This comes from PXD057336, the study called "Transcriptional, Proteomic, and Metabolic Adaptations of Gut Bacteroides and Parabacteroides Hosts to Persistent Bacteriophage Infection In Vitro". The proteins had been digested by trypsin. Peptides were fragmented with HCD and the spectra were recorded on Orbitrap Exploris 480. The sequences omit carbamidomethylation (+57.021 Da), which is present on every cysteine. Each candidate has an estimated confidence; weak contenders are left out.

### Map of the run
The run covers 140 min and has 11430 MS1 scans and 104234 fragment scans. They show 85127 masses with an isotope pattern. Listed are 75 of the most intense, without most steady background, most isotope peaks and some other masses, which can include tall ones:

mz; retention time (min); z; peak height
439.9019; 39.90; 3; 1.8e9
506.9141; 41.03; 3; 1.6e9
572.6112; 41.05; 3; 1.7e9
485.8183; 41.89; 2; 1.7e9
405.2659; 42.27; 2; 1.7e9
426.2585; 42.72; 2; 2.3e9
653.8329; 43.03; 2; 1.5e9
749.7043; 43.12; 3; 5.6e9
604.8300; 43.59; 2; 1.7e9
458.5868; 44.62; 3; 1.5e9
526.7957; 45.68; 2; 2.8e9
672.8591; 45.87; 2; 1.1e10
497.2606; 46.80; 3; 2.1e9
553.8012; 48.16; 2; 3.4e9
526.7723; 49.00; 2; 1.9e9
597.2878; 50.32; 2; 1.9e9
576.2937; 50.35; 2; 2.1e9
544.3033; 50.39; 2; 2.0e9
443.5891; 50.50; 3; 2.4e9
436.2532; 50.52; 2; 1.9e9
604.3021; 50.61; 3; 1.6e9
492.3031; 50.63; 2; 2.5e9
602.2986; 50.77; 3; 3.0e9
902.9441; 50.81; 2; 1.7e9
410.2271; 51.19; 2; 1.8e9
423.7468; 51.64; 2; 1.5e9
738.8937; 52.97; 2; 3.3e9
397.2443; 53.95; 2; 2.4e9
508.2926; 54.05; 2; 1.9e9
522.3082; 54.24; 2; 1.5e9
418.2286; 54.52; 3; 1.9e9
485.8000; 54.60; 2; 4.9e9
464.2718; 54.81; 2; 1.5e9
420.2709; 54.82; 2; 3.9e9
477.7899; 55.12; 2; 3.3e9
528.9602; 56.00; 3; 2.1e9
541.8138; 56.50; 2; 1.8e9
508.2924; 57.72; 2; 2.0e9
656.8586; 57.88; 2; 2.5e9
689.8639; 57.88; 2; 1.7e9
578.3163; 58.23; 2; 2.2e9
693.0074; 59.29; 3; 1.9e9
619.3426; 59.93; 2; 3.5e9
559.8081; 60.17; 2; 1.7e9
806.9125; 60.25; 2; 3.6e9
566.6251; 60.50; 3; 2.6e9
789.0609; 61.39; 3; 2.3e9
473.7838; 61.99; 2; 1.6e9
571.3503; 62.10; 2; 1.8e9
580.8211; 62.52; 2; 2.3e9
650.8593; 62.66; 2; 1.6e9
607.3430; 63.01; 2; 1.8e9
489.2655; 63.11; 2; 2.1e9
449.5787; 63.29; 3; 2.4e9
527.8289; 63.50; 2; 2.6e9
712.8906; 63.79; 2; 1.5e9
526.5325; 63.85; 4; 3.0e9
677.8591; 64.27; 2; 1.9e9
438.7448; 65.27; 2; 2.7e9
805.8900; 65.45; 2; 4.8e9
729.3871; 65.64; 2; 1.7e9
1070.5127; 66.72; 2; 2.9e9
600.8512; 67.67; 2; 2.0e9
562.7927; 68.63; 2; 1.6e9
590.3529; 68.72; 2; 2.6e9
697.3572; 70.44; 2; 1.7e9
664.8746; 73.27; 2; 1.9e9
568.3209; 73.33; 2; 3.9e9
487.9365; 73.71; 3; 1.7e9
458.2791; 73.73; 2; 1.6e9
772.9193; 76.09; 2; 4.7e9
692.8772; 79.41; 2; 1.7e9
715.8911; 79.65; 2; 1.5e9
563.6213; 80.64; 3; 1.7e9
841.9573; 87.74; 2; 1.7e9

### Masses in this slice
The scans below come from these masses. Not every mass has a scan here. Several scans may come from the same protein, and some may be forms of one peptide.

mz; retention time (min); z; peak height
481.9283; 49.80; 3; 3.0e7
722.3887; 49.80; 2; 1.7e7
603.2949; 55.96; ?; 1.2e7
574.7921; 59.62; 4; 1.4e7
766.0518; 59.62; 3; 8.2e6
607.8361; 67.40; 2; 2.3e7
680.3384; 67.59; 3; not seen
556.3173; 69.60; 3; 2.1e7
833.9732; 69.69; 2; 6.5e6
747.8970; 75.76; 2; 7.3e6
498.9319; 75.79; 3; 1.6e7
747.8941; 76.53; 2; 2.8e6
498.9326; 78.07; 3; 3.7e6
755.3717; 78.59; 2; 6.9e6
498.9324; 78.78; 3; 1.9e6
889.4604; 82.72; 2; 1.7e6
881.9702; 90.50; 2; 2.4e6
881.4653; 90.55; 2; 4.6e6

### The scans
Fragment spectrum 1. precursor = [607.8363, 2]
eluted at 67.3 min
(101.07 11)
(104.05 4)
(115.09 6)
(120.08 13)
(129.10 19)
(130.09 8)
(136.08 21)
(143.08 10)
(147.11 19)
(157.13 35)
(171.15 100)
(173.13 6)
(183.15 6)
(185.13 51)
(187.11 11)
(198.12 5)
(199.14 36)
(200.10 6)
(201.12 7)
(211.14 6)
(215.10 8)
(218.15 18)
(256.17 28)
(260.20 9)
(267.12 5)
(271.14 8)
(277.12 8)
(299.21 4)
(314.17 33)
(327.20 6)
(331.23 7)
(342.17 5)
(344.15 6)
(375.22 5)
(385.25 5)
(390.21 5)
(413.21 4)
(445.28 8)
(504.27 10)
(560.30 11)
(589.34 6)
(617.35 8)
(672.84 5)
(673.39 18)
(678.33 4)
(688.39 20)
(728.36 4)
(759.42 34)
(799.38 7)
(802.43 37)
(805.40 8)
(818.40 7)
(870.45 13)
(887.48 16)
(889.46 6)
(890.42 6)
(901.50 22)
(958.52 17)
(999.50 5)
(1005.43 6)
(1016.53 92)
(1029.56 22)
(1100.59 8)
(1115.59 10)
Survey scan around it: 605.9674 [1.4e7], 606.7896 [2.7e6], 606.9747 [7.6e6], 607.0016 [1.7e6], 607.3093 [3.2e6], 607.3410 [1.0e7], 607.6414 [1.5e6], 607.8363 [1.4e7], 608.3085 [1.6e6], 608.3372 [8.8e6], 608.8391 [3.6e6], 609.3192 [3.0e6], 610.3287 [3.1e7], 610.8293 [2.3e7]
Peak annotations: {"129.10": "y1-H2O", "130.09": "y1-NH3", "147.11": "y1", "171.15": "a2", "187.11": "int VD-CO", "199.14": "b2", "201.12": "y2-NH3", "215.10": "int VD", "218.15": "y2", "314.17": "b3", "331.23": "y3", "344.15": "int DVE", "445.28": "y4", "560.30": "y5", "673.39": "y6", "802.43": "y7", "901.50": "y8", "999.50": "y9-NH3", "1016.53": "y9", "1115.59": "y10"}
Call: VVDVEIDNLAK
Match confidence: 99%
Other contenders: nothing close
Protein: Bifunctional dihydroorotate dehydrogenase B NAD binding subunit/NADPH-dependent glutamate synthase (DWW10_22030, A0A412XTX7, Bacteroides intestinalis)
Probably co-isolated: LAAAQAAIEDLK/2 at m/z 607.34, with b2 185.13, b3 256.17, y2 260.20, b4 327.20, y3 375.22, y4 504.27, y5 617.35, y6 688.39, y7 759.42, y8 887.48, y9 958.52, y10 1029.56, y11 1100.59

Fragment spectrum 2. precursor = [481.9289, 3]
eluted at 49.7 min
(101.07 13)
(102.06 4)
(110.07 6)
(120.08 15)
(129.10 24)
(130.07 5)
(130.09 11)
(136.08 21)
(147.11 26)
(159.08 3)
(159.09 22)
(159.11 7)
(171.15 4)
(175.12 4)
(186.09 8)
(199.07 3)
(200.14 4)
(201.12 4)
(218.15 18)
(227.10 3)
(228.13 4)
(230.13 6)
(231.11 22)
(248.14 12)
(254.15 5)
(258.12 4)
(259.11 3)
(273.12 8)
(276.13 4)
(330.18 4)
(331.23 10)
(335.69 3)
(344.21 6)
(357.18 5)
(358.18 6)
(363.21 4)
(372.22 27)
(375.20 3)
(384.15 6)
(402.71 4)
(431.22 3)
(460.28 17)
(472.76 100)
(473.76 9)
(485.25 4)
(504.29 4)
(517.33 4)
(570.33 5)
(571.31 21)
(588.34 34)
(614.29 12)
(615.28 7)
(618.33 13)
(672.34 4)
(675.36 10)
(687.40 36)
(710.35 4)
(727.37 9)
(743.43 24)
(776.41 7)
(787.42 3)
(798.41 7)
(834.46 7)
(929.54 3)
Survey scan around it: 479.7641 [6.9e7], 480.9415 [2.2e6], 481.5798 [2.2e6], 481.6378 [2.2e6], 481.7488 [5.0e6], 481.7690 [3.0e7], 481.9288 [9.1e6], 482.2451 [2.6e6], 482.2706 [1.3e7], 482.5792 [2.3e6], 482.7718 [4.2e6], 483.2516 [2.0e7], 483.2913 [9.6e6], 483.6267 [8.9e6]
Peak annotations: {"101.07": "immonium Q", "102.06": "a1", "129.10": "y1-H2O", "130.07": "y2-NH3++", "130.09": "y1-NH3", "147.11": "y1", "199.07": "b2-H2O", "363.21": "y6-H2O++", "372.22": "y6++", "384.15": "b4-H2O", "517.33": "y4", "743.43": "y6", "929.54": "y8"}
Call: ESGQISVPEIKEK
Match confidence: 90%
Other contenders: nothing close
Protein: Bifunctional dihydroorotate dehydrogenase B NAD binding subunit/NADPH-dependent glutamate synthase (DWW10_22030, A0A412XTX7, Bacteroides intestinalis)
Probably co-isolated: QFVQELAK/2 at m/z 481.77, with y2 218.15, b2 276.13, y3 331.23, b3 375.20, y4 460.28, y5 588.34, y6 687.40

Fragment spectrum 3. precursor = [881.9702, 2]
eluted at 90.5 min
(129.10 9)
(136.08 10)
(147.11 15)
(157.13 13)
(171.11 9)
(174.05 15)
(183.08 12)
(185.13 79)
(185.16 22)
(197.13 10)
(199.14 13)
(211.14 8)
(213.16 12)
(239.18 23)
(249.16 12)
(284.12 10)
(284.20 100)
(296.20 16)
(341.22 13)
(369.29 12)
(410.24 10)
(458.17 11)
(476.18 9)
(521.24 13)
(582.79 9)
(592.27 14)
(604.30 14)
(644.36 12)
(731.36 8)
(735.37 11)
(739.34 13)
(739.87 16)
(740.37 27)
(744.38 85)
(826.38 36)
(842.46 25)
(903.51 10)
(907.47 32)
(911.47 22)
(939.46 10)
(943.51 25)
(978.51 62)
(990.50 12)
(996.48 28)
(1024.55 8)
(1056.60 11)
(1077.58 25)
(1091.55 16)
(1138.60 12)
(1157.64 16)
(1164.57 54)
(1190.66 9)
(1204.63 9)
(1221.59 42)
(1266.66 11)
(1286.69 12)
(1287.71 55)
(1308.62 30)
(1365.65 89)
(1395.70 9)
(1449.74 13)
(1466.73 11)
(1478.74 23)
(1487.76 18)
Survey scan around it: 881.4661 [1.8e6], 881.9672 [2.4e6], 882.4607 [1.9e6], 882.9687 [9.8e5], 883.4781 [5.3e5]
Peak annotations: {"129.10": "y1-H2O", "147.11": "y1", "157.13": "a2", "171.11": "int AV", "185.13": "b2", "185.16": "int VI-CO", "213.16": "int VI", "284.20": "b3", "341.22": "int AVIG", "521.24": "y5", "582.79": "y12++", "592.27": "y6", "731.36": "y16-NH3++", "739.34": "y7", "739.87": "y16++", "740.37": "y16++ M+1", "826.38": "y8", "939.46": "y9", "996.48": "y10", "1164.57": "y12", "1221.59": "y13", "1308.62": "y14", "1365.65": "y15", "1478.74": "y16"}
Call: IAVIGSGPAGLSFAGDMAK as its M+1 isotope
Match confidence: 99%
Other contenders: nothing close
Protein: Bifunctional dihydroorotate dehydrogenase B NAD binding subunit/NADPH-dependent glutamate synthase (DWW10_22030, A0A412XTX7, Bacteroides intestinalis)

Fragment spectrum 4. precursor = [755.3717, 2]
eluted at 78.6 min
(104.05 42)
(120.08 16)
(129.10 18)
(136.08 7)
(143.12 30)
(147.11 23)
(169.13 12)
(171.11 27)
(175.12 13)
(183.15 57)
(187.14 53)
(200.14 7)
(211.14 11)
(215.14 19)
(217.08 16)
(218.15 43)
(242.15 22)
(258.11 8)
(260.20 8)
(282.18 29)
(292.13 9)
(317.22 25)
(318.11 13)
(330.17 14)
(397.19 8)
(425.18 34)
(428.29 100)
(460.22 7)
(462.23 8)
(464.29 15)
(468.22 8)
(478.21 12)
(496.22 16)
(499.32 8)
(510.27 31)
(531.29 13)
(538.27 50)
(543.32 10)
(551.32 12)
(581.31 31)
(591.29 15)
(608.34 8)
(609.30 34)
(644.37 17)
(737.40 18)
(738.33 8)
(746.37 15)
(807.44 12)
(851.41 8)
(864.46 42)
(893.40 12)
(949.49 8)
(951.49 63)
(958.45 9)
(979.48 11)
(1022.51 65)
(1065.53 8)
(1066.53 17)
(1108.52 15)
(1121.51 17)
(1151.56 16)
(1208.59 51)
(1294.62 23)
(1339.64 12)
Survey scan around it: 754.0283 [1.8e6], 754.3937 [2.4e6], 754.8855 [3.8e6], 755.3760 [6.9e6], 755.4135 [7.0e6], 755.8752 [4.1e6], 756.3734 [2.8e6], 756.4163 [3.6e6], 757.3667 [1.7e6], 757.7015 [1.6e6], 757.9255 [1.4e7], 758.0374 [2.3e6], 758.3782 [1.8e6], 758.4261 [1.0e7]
Peak annotations: {"104.05": "immonium M", "136.08": "immonium Y", "143.12": "a2", "171.11": "b2", "175.12": "y1", "258.11": "int GEA", "318.11": "int MGE", "531.29": "y4", "644.37": "y5", "746.37": "p-H2O++", "807.44": "y6", "864.46": "y7", "951.49": "y8", "1151.56": "y10", "1208.59": "y11", "1339.64": "y12"}
Call: GLMGEASGYLEQVR
Match confidence: 90%
Other contenders: nothing close
Protein: RagB/SusD family nutrient uptake outer membrane protein (DWX27_19865, A0AAQ0LJS6, Bacteroides intestinalis)

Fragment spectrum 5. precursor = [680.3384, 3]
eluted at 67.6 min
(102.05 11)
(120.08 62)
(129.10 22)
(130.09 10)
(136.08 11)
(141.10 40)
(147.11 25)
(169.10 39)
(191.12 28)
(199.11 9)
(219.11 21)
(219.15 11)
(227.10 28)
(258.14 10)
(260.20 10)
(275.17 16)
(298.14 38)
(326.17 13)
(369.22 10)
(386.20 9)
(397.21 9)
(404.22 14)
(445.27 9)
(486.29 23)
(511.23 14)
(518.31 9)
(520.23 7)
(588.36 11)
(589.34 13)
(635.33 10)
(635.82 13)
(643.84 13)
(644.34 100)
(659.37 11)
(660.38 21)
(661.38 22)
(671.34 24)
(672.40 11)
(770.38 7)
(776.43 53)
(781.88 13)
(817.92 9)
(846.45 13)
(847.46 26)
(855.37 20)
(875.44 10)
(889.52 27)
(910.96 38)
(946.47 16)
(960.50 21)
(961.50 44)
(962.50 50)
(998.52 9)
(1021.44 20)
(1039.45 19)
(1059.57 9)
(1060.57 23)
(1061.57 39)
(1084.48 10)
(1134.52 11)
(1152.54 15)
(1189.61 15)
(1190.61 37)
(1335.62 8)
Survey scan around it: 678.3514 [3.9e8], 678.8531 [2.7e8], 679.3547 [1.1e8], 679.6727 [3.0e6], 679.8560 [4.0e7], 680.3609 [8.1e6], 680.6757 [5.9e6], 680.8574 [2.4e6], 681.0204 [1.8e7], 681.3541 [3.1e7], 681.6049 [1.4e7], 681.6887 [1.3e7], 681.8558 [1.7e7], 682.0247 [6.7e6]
Peak annotations: {"102.05": "immonium E", "120.08": "immonium F", "129.10": "y1-H2O", "130.09": "y1-NH3", "136.08": "immonium Y", "147.11": "y1", "191.12": "a2", "219.11": "b2", "260.20": "y2", "326.17": "int VPE", "386.20": "int SGQI", "486.29": "y4", "672.40": "y6", "817.92": "y14++", "875.44": "y15++", "910.96": "y16++", "946.47": "y17++"}
Call: FAADYERESGQISVPEIK
Match confidence: 85%
Other contenders: nothing close
Protein: Bifunctional dihydroorotate dehydrogenase B NAD binding subunit/NADPH-dependent glutamate synthase (DWW10_22030, A0A412XTX7, Bacteroides intestinalis)
Probably co-isolated: VVEHECTPSILGMVDKVK/3 at m/z 681.02, with y7 776.43, b7 855.37, y8 889.52, b9 1039.45, b10 1152.54

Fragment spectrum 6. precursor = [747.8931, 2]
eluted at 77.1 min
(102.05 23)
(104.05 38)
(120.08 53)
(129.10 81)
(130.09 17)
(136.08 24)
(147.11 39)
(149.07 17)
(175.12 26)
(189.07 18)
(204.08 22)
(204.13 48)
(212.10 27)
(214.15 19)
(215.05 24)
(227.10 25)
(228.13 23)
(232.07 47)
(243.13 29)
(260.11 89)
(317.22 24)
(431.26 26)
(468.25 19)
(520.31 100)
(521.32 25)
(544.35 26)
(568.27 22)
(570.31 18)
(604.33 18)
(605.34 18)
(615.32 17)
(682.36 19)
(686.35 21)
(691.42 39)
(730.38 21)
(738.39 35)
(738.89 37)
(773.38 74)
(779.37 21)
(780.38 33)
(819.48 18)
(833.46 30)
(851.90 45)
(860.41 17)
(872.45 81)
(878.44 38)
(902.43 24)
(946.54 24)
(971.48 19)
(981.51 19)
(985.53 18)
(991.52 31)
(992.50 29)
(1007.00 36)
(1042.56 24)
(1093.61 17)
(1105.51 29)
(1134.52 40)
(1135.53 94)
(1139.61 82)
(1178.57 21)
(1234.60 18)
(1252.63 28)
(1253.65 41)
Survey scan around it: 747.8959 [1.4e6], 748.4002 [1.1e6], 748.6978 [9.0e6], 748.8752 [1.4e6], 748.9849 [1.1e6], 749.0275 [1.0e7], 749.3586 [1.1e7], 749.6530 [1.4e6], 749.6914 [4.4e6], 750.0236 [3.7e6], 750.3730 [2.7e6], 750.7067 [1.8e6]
Peak annotations: {"104.05": "immonium M", "120.08": "immonium F", "129.10": "y1-H2O", "130.09": "y1-NH3", "147.11": "y1", "189.07": "b2", "204.13": "y2", "317.22": "y3", "604.33": "y10++", "738.89": "p-H2O++", "833.46": "y7", "946.54": "y8", "1093.61": "y9", "1178.57": "b10"}
Call: MGVNFIKDCIIGK
Match confidence: 99%
Other contenders: nothing close
Protein: Bifunctional dihydroorotate dehydrogenase B NAD binding subunit/NADPH-dependent glutamate synthase (DWW10_22030, A0A412XTX7, Bacteroides intestinalis)
Probably co-isolated: ACADNSIMKNPGIVSAFSYAK/3 at m/z 748.69, with b2 232.07, y4 468.25, y5 615.32, y6 686.35, y7 773.38, y8 872.45, y9 985.53, y10 1042.56, y11 1139.61, y12 1253.65

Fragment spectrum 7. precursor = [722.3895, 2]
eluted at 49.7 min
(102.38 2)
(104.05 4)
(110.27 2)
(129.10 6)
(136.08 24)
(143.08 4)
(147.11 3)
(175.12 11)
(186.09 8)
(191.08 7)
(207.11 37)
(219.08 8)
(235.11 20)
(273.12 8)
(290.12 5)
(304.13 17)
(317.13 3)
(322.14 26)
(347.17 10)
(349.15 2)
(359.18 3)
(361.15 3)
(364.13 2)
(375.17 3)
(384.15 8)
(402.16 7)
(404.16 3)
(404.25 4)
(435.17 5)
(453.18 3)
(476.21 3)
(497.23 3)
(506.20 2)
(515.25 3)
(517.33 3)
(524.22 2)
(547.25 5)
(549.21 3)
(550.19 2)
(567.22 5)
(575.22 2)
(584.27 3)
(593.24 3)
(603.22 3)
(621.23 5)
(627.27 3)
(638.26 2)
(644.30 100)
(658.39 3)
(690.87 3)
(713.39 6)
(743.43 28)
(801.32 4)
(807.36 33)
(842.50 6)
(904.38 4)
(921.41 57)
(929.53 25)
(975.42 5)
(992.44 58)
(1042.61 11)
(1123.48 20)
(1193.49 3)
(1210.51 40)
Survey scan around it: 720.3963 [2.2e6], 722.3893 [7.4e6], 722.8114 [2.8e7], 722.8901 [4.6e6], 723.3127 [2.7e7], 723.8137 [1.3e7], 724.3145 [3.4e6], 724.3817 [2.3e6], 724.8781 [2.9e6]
The same neutral mass as scan 2, at another charge and at about the same time. Shared peaks include that scan's y1, y4, y6 and y8.
Peak annotations: {"129.10": "y1-H2O", "147.11": "y1", "384.15": "b4-H2O", "402.16": "b4", "404.25": "y3", "497.23": "b5-H2O", "515.25": "b5", "517.33": "y4", "584.27": "b6-H2O", "713.39": "p-H2O++", "743.43": "y6", "842.50": "y7", "929.53": "y8", "1042.61": "y9"}
Call: ESGQISVPEIKEK
Match confidence: 99%
Other contenders: nothing close
Protein: Bifunctional dihydroorotate dehydrogenase B NAD binding subunit/NADPH-dependent glutamate synthase (DWW10_22030, A0A412XTX7, Bacteroides intestinalis)
Probably co-isolated: AYSMANYPAEGDR/2 at m/z 722.81, with y1 175.12, b2 235.11, b3 322.14, y3 347.17, b4 453.18, y4 476.21, b5 524.22, y5 547.25, b6 638.26, y6 644.30, b7 801.32, y7 807.36, y8 921.41, y9 992.44, y10 1123.48, y11 1210.51

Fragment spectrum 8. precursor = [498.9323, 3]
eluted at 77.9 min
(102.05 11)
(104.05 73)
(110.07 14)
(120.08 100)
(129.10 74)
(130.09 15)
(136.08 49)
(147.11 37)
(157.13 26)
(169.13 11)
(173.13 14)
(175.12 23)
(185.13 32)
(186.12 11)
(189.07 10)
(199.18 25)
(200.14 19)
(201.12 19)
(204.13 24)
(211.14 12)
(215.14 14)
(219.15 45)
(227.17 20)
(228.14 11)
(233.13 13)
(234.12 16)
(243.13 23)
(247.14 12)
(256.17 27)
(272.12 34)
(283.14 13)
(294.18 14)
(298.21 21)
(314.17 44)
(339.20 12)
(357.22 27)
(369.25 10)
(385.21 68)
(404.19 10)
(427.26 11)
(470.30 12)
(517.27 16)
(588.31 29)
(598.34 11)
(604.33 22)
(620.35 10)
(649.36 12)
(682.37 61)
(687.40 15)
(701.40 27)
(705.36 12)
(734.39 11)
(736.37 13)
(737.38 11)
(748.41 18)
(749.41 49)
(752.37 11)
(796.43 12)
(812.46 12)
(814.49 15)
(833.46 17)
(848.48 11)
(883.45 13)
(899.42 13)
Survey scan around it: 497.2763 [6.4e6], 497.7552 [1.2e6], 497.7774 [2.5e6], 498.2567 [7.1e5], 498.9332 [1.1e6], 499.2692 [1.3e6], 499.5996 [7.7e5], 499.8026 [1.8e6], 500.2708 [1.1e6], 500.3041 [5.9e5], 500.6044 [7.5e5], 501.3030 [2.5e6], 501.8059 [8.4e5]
The same neutral mass as scan 6, in a different charge state. The peaks in common include that scan's b2, y1, y2, y7 and y10++.
Peak annotations: {"104.05": "immonium M", "120.08": "immonium F", "129.10": "y1-H2O", "130.09": "y1-NH3", "147.11": "y1", "186.12": "y2-H2O", "189.07": "b2", "204.13": "y2", "604.33": "y10++", "682.37": "y12++", "705.36": "y6", "833.46": "y7"}
Call: MGVNFIKDCIIGK
Match confidence: 99%
Other contenders: nothing close
Protein: Bifunctional dihydroorotate dehydrogenase B NAD binding subunit/NADPH-dependent glutamate synthase (DWW10_22030, A0A412XTX7, Bacteroides intestinalis)

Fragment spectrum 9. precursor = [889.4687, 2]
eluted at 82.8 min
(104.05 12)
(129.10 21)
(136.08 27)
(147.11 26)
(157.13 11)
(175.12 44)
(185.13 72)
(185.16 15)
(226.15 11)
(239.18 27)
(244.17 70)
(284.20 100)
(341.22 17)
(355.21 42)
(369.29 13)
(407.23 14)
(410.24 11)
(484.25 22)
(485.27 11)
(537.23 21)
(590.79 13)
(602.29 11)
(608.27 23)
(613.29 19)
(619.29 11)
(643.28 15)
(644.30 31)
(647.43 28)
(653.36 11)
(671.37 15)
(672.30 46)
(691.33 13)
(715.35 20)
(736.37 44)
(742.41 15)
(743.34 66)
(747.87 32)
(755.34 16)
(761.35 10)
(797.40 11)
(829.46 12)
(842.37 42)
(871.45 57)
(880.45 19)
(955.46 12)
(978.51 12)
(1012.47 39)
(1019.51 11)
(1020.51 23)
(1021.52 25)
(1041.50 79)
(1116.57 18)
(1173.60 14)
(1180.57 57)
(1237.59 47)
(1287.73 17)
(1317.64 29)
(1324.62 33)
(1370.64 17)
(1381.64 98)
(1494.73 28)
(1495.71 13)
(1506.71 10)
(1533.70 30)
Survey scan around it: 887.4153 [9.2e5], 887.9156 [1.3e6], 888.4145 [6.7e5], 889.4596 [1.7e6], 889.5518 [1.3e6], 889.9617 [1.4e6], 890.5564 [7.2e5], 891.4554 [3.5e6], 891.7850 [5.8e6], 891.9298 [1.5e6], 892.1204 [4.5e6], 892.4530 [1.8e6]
Peak annotations: {"104.05": "immonium M", "129.10": "y1-H2O", "147.11": "y1", "157.13": "a2", "185.13": "b2", "284.20": "b3", "341.22": "int AVIG", "537.23": "y5", "590.79": "y12++", "608.27": "y6", "619.29": "y13++", "691.33": "y15++", "747.87": "y16++", "755.34": "y7", "797.40": "y17++", "842.37": "y8", "880.45": "p-H2O++", "955.46": "y9", "1012.47": "y10", "1116.57": "y12-CH4SO", "1180.57": "y12", "1237.59": "y13", "1317.64": "y15-CH4SO", "1324.62": "y14", "1381.64": "y15", "1494.73": "y16"}
Call: IAVIGSGPAGLSFAGDM[+15.9949]AK
Match confidence: 90%
Other contenders: nothing close
Protein: Bifunctional dihydroorotate dehydrogenase B NAD binding subunit/NADPH-dependent glutamate synthase (DWW10_22030, A0A412XTX7, Bacteroides intestinalis)

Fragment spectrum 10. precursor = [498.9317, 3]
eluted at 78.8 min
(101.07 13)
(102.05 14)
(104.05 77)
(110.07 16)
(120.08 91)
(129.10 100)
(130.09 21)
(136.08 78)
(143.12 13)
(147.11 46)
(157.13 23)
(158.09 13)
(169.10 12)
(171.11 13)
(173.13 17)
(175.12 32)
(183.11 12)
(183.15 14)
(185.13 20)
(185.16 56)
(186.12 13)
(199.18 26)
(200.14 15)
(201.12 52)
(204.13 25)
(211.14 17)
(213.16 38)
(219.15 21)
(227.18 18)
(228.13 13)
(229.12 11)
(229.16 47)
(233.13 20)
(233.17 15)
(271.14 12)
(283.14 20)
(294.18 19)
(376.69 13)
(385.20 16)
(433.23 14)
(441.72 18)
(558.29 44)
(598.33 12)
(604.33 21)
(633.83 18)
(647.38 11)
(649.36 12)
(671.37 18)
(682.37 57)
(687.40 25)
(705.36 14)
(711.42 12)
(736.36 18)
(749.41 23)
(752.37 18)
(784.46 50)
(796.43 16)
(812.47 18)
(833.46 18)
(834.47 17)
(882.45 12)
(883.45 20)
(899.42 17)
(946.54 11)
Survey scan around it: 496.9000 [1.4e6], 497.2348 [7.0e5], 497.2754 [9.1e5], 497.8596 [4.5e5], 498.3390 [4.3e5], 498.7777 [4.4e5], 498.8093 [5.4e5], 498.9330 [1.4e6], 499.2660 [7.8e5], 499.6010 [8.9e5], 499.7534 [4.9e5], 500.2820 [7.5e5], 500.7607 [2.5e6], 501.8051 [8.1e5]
Same neutral mass as scan 6, at another charge, but 2 min later. Recurring here: scan 6's y1, y2, y7, y8 and y10++.
Peak annotations: {"104.05": "immonium M", "120.08": "immonium F", "129.10": "y1-H2O", "130.09": "y1-NH3", "147.11": "y1", "186.12": "y2-H2O", "204.13": "y2", "271.14": "int GVN", "604.33": "y10++", "682.37": "y12++", "705.36": "y6", "833.46": "y7", "946.54": "y8"}
Call: MGVNFIKDCIIGK
Match confidence: 99%
Other contenders: nothing close
Protein: Bifunctional dihydroorotate dehydrogenase B NAD binding subunit/NADPH-dependent glutamate synthase (DWW10_22030, A0A412XTX7, Bacteroides intestinalis)

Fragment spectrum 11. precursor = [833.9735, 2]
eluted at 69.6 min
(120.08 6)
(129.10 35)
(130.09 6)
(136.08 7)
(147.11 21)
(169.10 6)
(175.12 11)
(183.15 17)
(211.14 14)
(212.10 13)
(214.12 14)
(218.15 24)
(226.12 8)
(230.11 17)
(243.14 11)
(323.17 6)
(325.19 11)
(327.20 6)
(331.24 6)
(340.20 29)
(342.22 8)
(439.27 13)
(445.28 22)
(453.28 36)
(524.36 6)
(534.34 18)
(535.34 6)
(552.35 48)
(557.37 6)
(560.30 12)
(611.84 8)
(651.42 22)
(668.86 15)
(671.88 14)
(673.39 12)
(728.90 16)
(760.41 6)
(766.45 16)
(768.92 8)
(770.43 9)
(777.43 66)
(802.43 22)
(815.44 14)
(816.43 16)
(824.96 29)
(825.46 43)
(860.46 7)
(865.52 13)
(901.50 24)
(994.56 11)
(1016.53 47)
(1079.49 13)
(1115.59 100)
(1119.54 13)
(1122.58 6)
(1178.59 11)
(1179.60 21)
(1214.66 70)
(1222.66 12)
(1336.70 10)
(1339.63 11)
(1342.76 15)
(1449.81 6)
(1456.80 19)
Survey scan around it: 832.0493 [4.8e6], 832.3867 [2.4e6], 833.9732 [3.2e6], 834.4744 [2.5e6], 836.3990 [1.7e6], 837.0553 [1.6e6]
Relative to scan 1, the neutral mass is about 452.27 Da heavier. Recurring here: scan 1's y3, y4, y5, y6, y7, y8, y9 and y10. Moved by the same mass: scan 1's b2 to 651.42 (b6 here), b3 to 766.45 (b7 here).
Peak annotations: {"129.10": "y1-H2O", "130.09": "y1-NH3", "147.11": "y1", "183.15": "a2", "211.14": "b2", "212.10": "int PN", "218.15": "y2", "243.14": "int NK", "325.19": "b3", "331.24": "y3", "340.20": "int PNK", "342.22": "int NKV", "439.27": "int PNKV", "445.28": "y4", "453.28": "b4", "534.34": "b5-H2O", "552.35": "b5", "560.30": "y5", "611.84": "b11++", "651.42": "b6", "668.86": "b12++", "671.88": "y12++", "673.39": "y6", "728.90": "y13++", "766.45": "b7", "768.92": "y14-NH3++", "777.43": "y14++", "802.43": "y7", "824.96": "p-H2O++", "825.46": "p-NH3++", "865.52": "b8", "901.50": "y8", "994.56": "b9", "1016.53": "y9", "1115.59": "y10", "1214.66": "y11", "1222.66": "b11", "1336.70": "b12", "1342.76": "y12", "1456.80": "y13"}
Call: LPNKVVDVEIDNLAK
Match confidence: 99%
Other contenders: nothing close
Protein: Bifunctional dihydroorotate dehydrogenase B NAD binding subunit/NADPH-dependent glutamate synthase (DWW10_22030, A0A412XTX7, Bacteroides intestinalis)

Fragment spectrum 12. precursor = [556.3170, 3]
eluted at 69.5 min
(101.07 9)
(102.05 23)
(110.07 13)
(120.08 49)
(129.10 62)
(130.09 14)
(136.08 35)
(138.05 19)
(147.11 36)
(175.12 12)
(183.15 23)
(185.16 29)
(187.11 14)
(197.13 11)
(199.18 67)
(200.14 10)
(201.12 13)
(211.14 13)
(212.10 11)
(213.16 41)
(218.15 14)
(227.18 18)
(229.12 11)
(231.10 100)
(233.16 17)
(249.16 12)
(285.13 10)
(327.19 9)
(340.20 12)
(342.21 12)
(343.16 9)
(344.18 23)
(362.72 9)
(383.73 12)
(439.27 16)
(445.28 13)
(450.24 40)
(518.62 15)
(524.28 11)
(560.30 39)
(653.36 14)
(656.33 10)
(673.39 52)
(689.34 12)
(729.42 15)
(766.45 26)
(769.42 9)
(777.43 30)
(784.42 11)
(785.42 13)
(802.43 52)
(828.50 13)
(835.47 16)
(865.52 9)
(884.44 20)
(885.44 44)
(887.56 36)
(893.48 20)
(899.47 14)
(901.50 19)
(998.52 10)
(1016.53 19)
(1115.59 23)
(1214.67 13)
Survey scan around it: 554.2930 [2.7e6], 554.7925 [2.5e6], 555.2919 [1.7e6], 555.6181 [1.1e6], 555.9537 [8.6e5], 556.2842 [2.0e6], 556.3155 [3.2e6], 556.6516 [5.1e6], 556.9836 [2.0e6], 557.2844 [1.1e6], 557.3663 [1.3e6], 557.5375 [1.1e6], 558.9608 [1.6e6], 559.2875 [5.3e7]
The same neutral mass as scan 11, at another charge and at about the same time. Recurring here: scan 11's y5, y6, y7, y8, y9, y10, y11 and y14++.
Peak annotations: {"102.05": "immonium E", "129.10": "y1-H2O", "130.09": "y1-NH3", "147.11": "y1", "183.15": "a2", "200.14": "y2-H2O", "201.12": "y2-NH3", "211.14": "b2", "218.15": "y2", "340.20": "int PNK", "343.16": "int IDN", "383.73": "b7++", "439.27": "int PNKV", "445.28": "y4", "518.62": "y14+++", "560.30": "y5", "653.36": "int PNKVVD", "673.39": "y6", "766.45": "b7", "777.43": "y14++", "784.42": "y7-H2O", "802.43": "y7", "865.52": "b8", "901.50": "y8", "998.52": "y9-H2O", "1016.53": "y9", "1115.59": "y10", "1214.67": "y11"}
Call: LPNKVVDVEIDNLAK
Match confidence: 99%
Other contenders: nothing close
Protein: Bifunctional dihydroorotate dehydrogenase B NAD binding subunit/NADPH-dependent glutamate synthase (DWW10_22030, A0A412XTX7, Bacteroides intestinalis)

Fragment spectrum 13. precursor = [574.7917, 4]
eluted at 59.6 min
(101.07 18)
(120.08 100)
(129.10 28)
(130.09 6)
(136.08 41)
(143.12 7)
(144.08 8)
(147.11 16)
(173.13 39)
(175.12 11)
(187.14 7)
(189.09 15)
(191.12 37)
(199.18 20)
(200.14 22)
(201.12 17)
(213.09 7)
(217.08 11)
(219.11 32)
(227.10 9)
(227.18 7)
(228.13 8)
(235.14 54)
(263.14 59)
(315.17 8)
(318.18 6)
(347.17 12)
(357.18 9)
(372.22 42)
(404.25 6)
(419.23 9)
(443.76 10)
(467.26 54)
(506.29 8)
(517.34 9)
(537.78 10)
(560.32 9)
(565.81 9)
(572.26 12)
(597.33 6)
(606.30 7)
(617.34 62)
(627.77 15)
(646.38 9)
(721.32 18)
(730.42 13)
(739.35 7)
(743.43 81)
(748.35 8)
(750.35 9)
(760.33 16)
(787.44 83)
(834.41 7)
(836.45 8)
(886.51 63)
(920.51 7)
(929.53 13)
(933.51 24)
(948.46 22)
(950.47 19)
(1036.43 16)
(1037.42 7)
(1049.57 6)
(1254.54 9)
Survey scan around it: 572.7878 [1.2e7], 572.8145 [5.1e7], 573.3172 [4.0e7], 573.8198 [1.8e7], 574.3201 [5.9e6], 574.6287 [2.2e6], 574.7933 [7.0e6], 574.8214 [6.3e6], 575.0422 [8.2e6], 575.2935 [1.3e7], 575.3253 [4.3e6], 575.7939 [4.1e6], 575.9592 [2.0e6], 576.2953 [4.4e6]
Relative to scan 5, this peptide measures about 257.14 Da heavier. Shared peaks include scan 5's b2 and y1. Moved by the same mass: scan 5's y2 to 517.34 (y4 here), y4 to 743.43 (y6 here), y6 to 929.53 (y8 here).
Peak annotations: {"101.07": "immonium Q", "120.08": "immonium F", "129.10": "y1-H2O", "130.09": "y1-NH3", "136.08": "immonium Y", "147.11": "y1", "191.12": "a2", "219.11": "b2", "372.22": "y6++", "404.25": "y3", "517.34": "y4", "597.33": "int PEIKE", "627.77": "b11++", "646.38": "y5", "743.43": "y6", "929.53": "y8", "1254.54": "b11"}
Call: FAADYERESGQISVPEIKEK
Match confidence: 90%
Other contenders: nothing close
Protein: Bifunctional dihydroorotate dehydrogenase B NAD binding subunit/NADPH-dependent glutamate synthase (DWW10_22030, A0A412XTX7, Bacteroides intestinalis)
Probably co-isolated: VYVGIGGQSLR/2 at m/z 574.83, with y1 175.12, b2 263.14, b4 419.23, y5 560.32, y6 617.34, y7 730.42, y8 787.44, y9 886.51, y10 1049.57

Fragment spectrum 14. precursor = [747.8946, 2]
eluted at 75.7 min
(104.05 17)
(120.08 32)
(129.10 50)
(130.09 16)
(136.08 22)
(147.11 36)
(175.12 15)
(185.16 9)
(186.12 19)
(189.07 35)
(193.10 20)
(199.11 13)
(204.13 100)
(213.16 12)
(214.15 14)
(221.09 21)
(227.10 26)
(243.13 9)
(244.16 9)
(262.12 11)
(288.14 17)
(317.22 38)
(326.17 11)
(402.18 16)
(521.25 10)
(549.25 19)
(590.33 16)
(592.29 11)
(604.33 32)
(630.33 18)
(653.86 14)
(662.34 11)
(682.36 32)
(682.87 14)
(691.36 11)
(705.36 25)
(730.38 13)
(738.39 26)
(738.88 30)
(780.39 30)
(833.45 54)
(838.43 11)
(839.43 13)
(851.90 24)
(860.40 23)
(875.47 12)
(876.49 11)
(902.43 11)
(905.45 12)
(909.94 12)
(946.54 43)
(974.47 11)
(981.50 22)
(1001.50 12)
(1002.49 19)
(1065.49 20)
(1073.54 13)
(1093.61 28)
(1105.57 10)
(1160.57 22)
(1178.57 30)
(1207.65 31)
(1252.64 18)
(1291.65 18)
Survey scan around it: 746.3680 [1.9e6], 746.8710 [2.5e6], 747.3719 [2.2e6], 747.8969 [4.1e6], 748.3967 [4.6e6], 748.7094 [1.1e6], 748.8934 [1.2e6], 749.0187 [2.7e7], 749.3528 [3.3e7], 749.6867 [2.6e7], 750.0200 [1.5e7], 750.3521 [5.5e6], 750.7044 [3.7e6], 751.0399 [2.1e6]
Same neutral mass as scan 8, in a different charge state, but 2 min earlier. Shared peaks include scan 8's b2, y1, y2, y6, y7 and y10++.
Peak annotations: {"104.05": "immonium M", "120.08": "immonium F", "129.10": "y1-H2O", "130.09": "y1-NH3", "147.11": "y1", "186.12": "y2-H2O", "189.07": "b2", "204.13": "y2", "262.12": "int NF", "288.14": "b3", "317.22": "y3", "402.18": "b4", "521.25": "a5", "549.25": "b5", "590.33": "y5", "604.33": "y10++", "653.86": "y11++", "662.34": "b6", "705.36": "y6", "738.88": "p-H2O++", "833.45": "y7", "905.45": "b8", "946.54": "y8", "1065.49": "b9", "1093.61": "y9", "1160.57": "b10-H2O", "1178.57": "b10", "1207.65": "y10", "1291.65": "b11"}
Call: MGVNFIKDCIIGK
Match confidence: 99%
Other contenders: nothing close
Protein: Bifunctional dihydroorotate dehydrogenase B NAD binding subunit/NADPH-dependent glutamate synthase (DWW10_22030, A0A412XTX7, Bacteroides intestinalis)
Probably co-isolated: GYLSAYFVTNTEK/2 at m/z 746.87, with b2 221.09, y5 592.29, y6 691.36, y7 838.43, y8 1001.50, b9 1002.49

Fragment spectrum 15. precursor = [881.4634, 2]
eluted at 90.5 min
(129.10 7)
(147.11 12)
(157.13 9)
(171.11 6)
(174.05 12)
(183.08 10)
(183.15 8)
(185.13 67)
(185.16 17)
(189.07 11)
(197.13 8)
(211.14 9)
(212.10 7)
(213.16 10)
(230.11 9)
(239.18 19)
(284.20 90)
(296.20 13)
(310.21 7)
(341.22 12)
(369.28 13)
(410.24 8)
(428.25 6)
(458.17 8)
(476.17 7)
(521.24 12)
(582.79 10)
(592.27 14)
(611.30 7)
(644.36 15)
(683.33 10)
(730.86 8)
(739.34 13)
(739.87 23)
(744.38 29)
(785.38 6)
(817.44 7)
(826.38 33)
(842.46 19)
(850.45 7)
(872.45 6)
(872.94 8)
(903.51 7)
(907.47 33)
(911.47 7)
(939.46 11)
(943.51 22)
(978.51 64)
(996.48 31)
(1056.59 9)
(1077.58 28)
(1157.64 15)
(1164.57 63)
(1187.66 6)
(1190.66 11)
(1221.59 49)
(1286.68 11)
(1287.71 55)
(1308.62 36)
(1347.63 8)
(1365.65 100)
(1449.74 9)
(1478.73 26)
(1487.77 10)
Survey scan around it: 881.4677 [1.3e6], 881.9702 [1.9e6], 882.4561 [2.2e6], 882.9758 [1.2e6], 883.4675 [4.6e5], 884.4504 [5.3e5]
Against scan 9, this peptide measures about 16.01 Da lighter. The peaks in common include scan 9's b2, b3 and y1. Shifted by that mass: that scan's y7 to 739.34, y8 to 826.38, y9 to 939.46, y10 to 996.48, y12 to 1164.57.
Peak annotations: {"129.10": "y1-H2O", "147.11": "y1", "157.13": "a2", "171.11": "int AV", "185.13": "b2", "185.16": "int VI-CO", "213.16": "int VI", "284.20": "b3", "341.22": "int AVIG", "521.24": "y5", "582.79": "y12++", "592.27": "y6", "611.30": "y13++", "683.33": "y15++", "730.86": "y16-H2O++", "739.34": "y7", "739.87": "y16++", "826.38": "y8", "872.45": "p-H2O++", "939.46": "y9", "996.48": "y10", "1164.57": "y12", "1221.59": "y13", "1308.62": "y14", "1347.63": "y15-H2O", "1365.65": "y15", "1478.73": "y16"}
Call: IAVIGSGPAGLSFAGDMAK
Match confidence: 99%
Other contenders: nothing close
Protein: Bifunctional dihydroorotate dehydrogenase B NAD binding subunit/NADPH-dependent glutamate synthase (DWW10_22030, A0A412XTX7, Bacteroides intestinalis)
Probably co-isolated: ITVYETITPAVADLEK/2 at m/z 881.98, with y8 842.46, y9 943.51, y10 1056.59, y11 1157.64, y12 1286.68, y13 1449.74

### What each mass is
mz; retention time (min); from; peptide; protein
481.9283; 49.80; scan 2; ESGQISVPEIKEK; Bifunctional dihydroorotate dehydrogenase B NAD binding subunit/NADPH-dependent glutamate synthase (A0A412XTX7)
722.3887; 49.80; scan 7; ESGQISVPEIKEK; Bifunctional dihydroorotate dehydrogenase B NAD binding subunit/NADPH-dependent glutamate synthase (A0A412XTX7)
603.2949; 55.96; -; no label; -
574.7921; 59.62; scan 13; FAADYERESGQISVPEIKEK; Bifunctional dihydroorotate dehydrogenase B NAD binding subunit/NADPH-dependent glutamate synthase (A0A412XTX7)
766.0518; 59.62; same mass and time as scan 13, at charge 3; FAADYERESGQISVPEIKEK; Bifunctional dihydroorotate dehydrogenase B NAD binding subunit/NADPH-dependent glutamate synthase (A0A412XTX7)
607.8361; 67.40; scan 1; VVDVEIDNLAK; Bifunctional dihydroorotate dehydrogenase B NAD binding subunit/NADPH-dependent glutamate synthase (A0A412XTX7)
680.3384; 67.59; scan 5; FAADYERESGQISVPEIK; Bifunctional dihydroorotate dehydrogenase B NAD binding subunit/NADPH-dependent glutamate synthase (A0A412XTX7)
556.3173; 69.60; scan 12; LPNKVVDVEIDNLAK; Bifunctional dihydroorotate dehydrogenase B NAD binding subunit/NADPH-dependent glutamate synthase (A0A412XTX7)
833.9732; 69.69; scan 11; LPNKVVDVEIDNLAK; Bifunctional dihydroorotate dehydrogenase B NAD binding subunit/NADPH-dependent glutamate synthase (A0A412XTX7)
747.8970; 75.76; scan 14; MGVNFIKDCIIGK; Bifunctional dihydroorotate dehydrogenase B NAD binding subunit/NADPH-dependent glutamate synthase (A0A412XTX7)
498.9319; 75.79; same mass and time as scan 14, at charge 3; MGVNFIKDCIIGK; Bifunctional dihydroorotate dehydrogenase B NAD binding subunit/NADPH-dependent glutamate synthase (A0A412XTX7)
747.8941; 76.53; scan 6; MGVNFIKDCIIGK; Bifunctional dihydroorotate dehydrogenase B NAD binding subunit/NADPH-dependent glutamate synthase (A0A412XTX7)
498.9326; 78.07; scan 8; MGVNFIKDCIIGK; Bifunctional dihydroorotate dehydrogenase B NAD binding subunit/NADPH-dependent glutamate synthase (A0A412XTX7)
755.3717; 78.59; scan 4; GLMGEASGYLEQVR; RagB/SusD family nutrient uptake outer membrane protein (A0AAQ0LJS6)
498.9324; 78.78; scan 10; MGVNFIKDCIIGK; Bifunctional dihydroorotate dehydrogenase B NAD binding subunit/NADPH-dependent glutamate synthase (A0A412XTX7)
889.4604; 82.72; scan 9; IAVIGSGPAGLSFAGDM[+15.9949]AK; Bifunctional dihydroorotate dehydrogenase B NAD binding subunit/NADPH-dependent glutamate synthase (A0A412XTX7)
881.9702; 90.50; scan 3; IAVIGSGPAGLSFAGDMAK as its M+1 isotope; Bifunctional dihydroorotate dehydrogenase B NAD binding subunit/NADPH-dependent glutamate synthase (A0A412XTX7)
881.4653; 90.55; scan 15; IAVIGSGPAGLSFAGDMAK; Bifunctional dihydroorotate dehydrogenase B NAD binding subunit/NADPH-dependent glutamate synthase (A0A412XTX7)

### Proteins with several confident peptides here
- Scans 1, 2, 3, 5, 6, 7, 8, 9, 10, 11, 12, 13, 14 and 15: 7 peptides of Bifunctional dihydroorotate dehydrogenase B NAD binding subunit/NADPH-dependent glutamate synthase (DWW10_22030, A0A412XTX7, Bacteroides intestinalis). These scans cover residues 427-446, 451-469 and 496-523 of its 768 residues.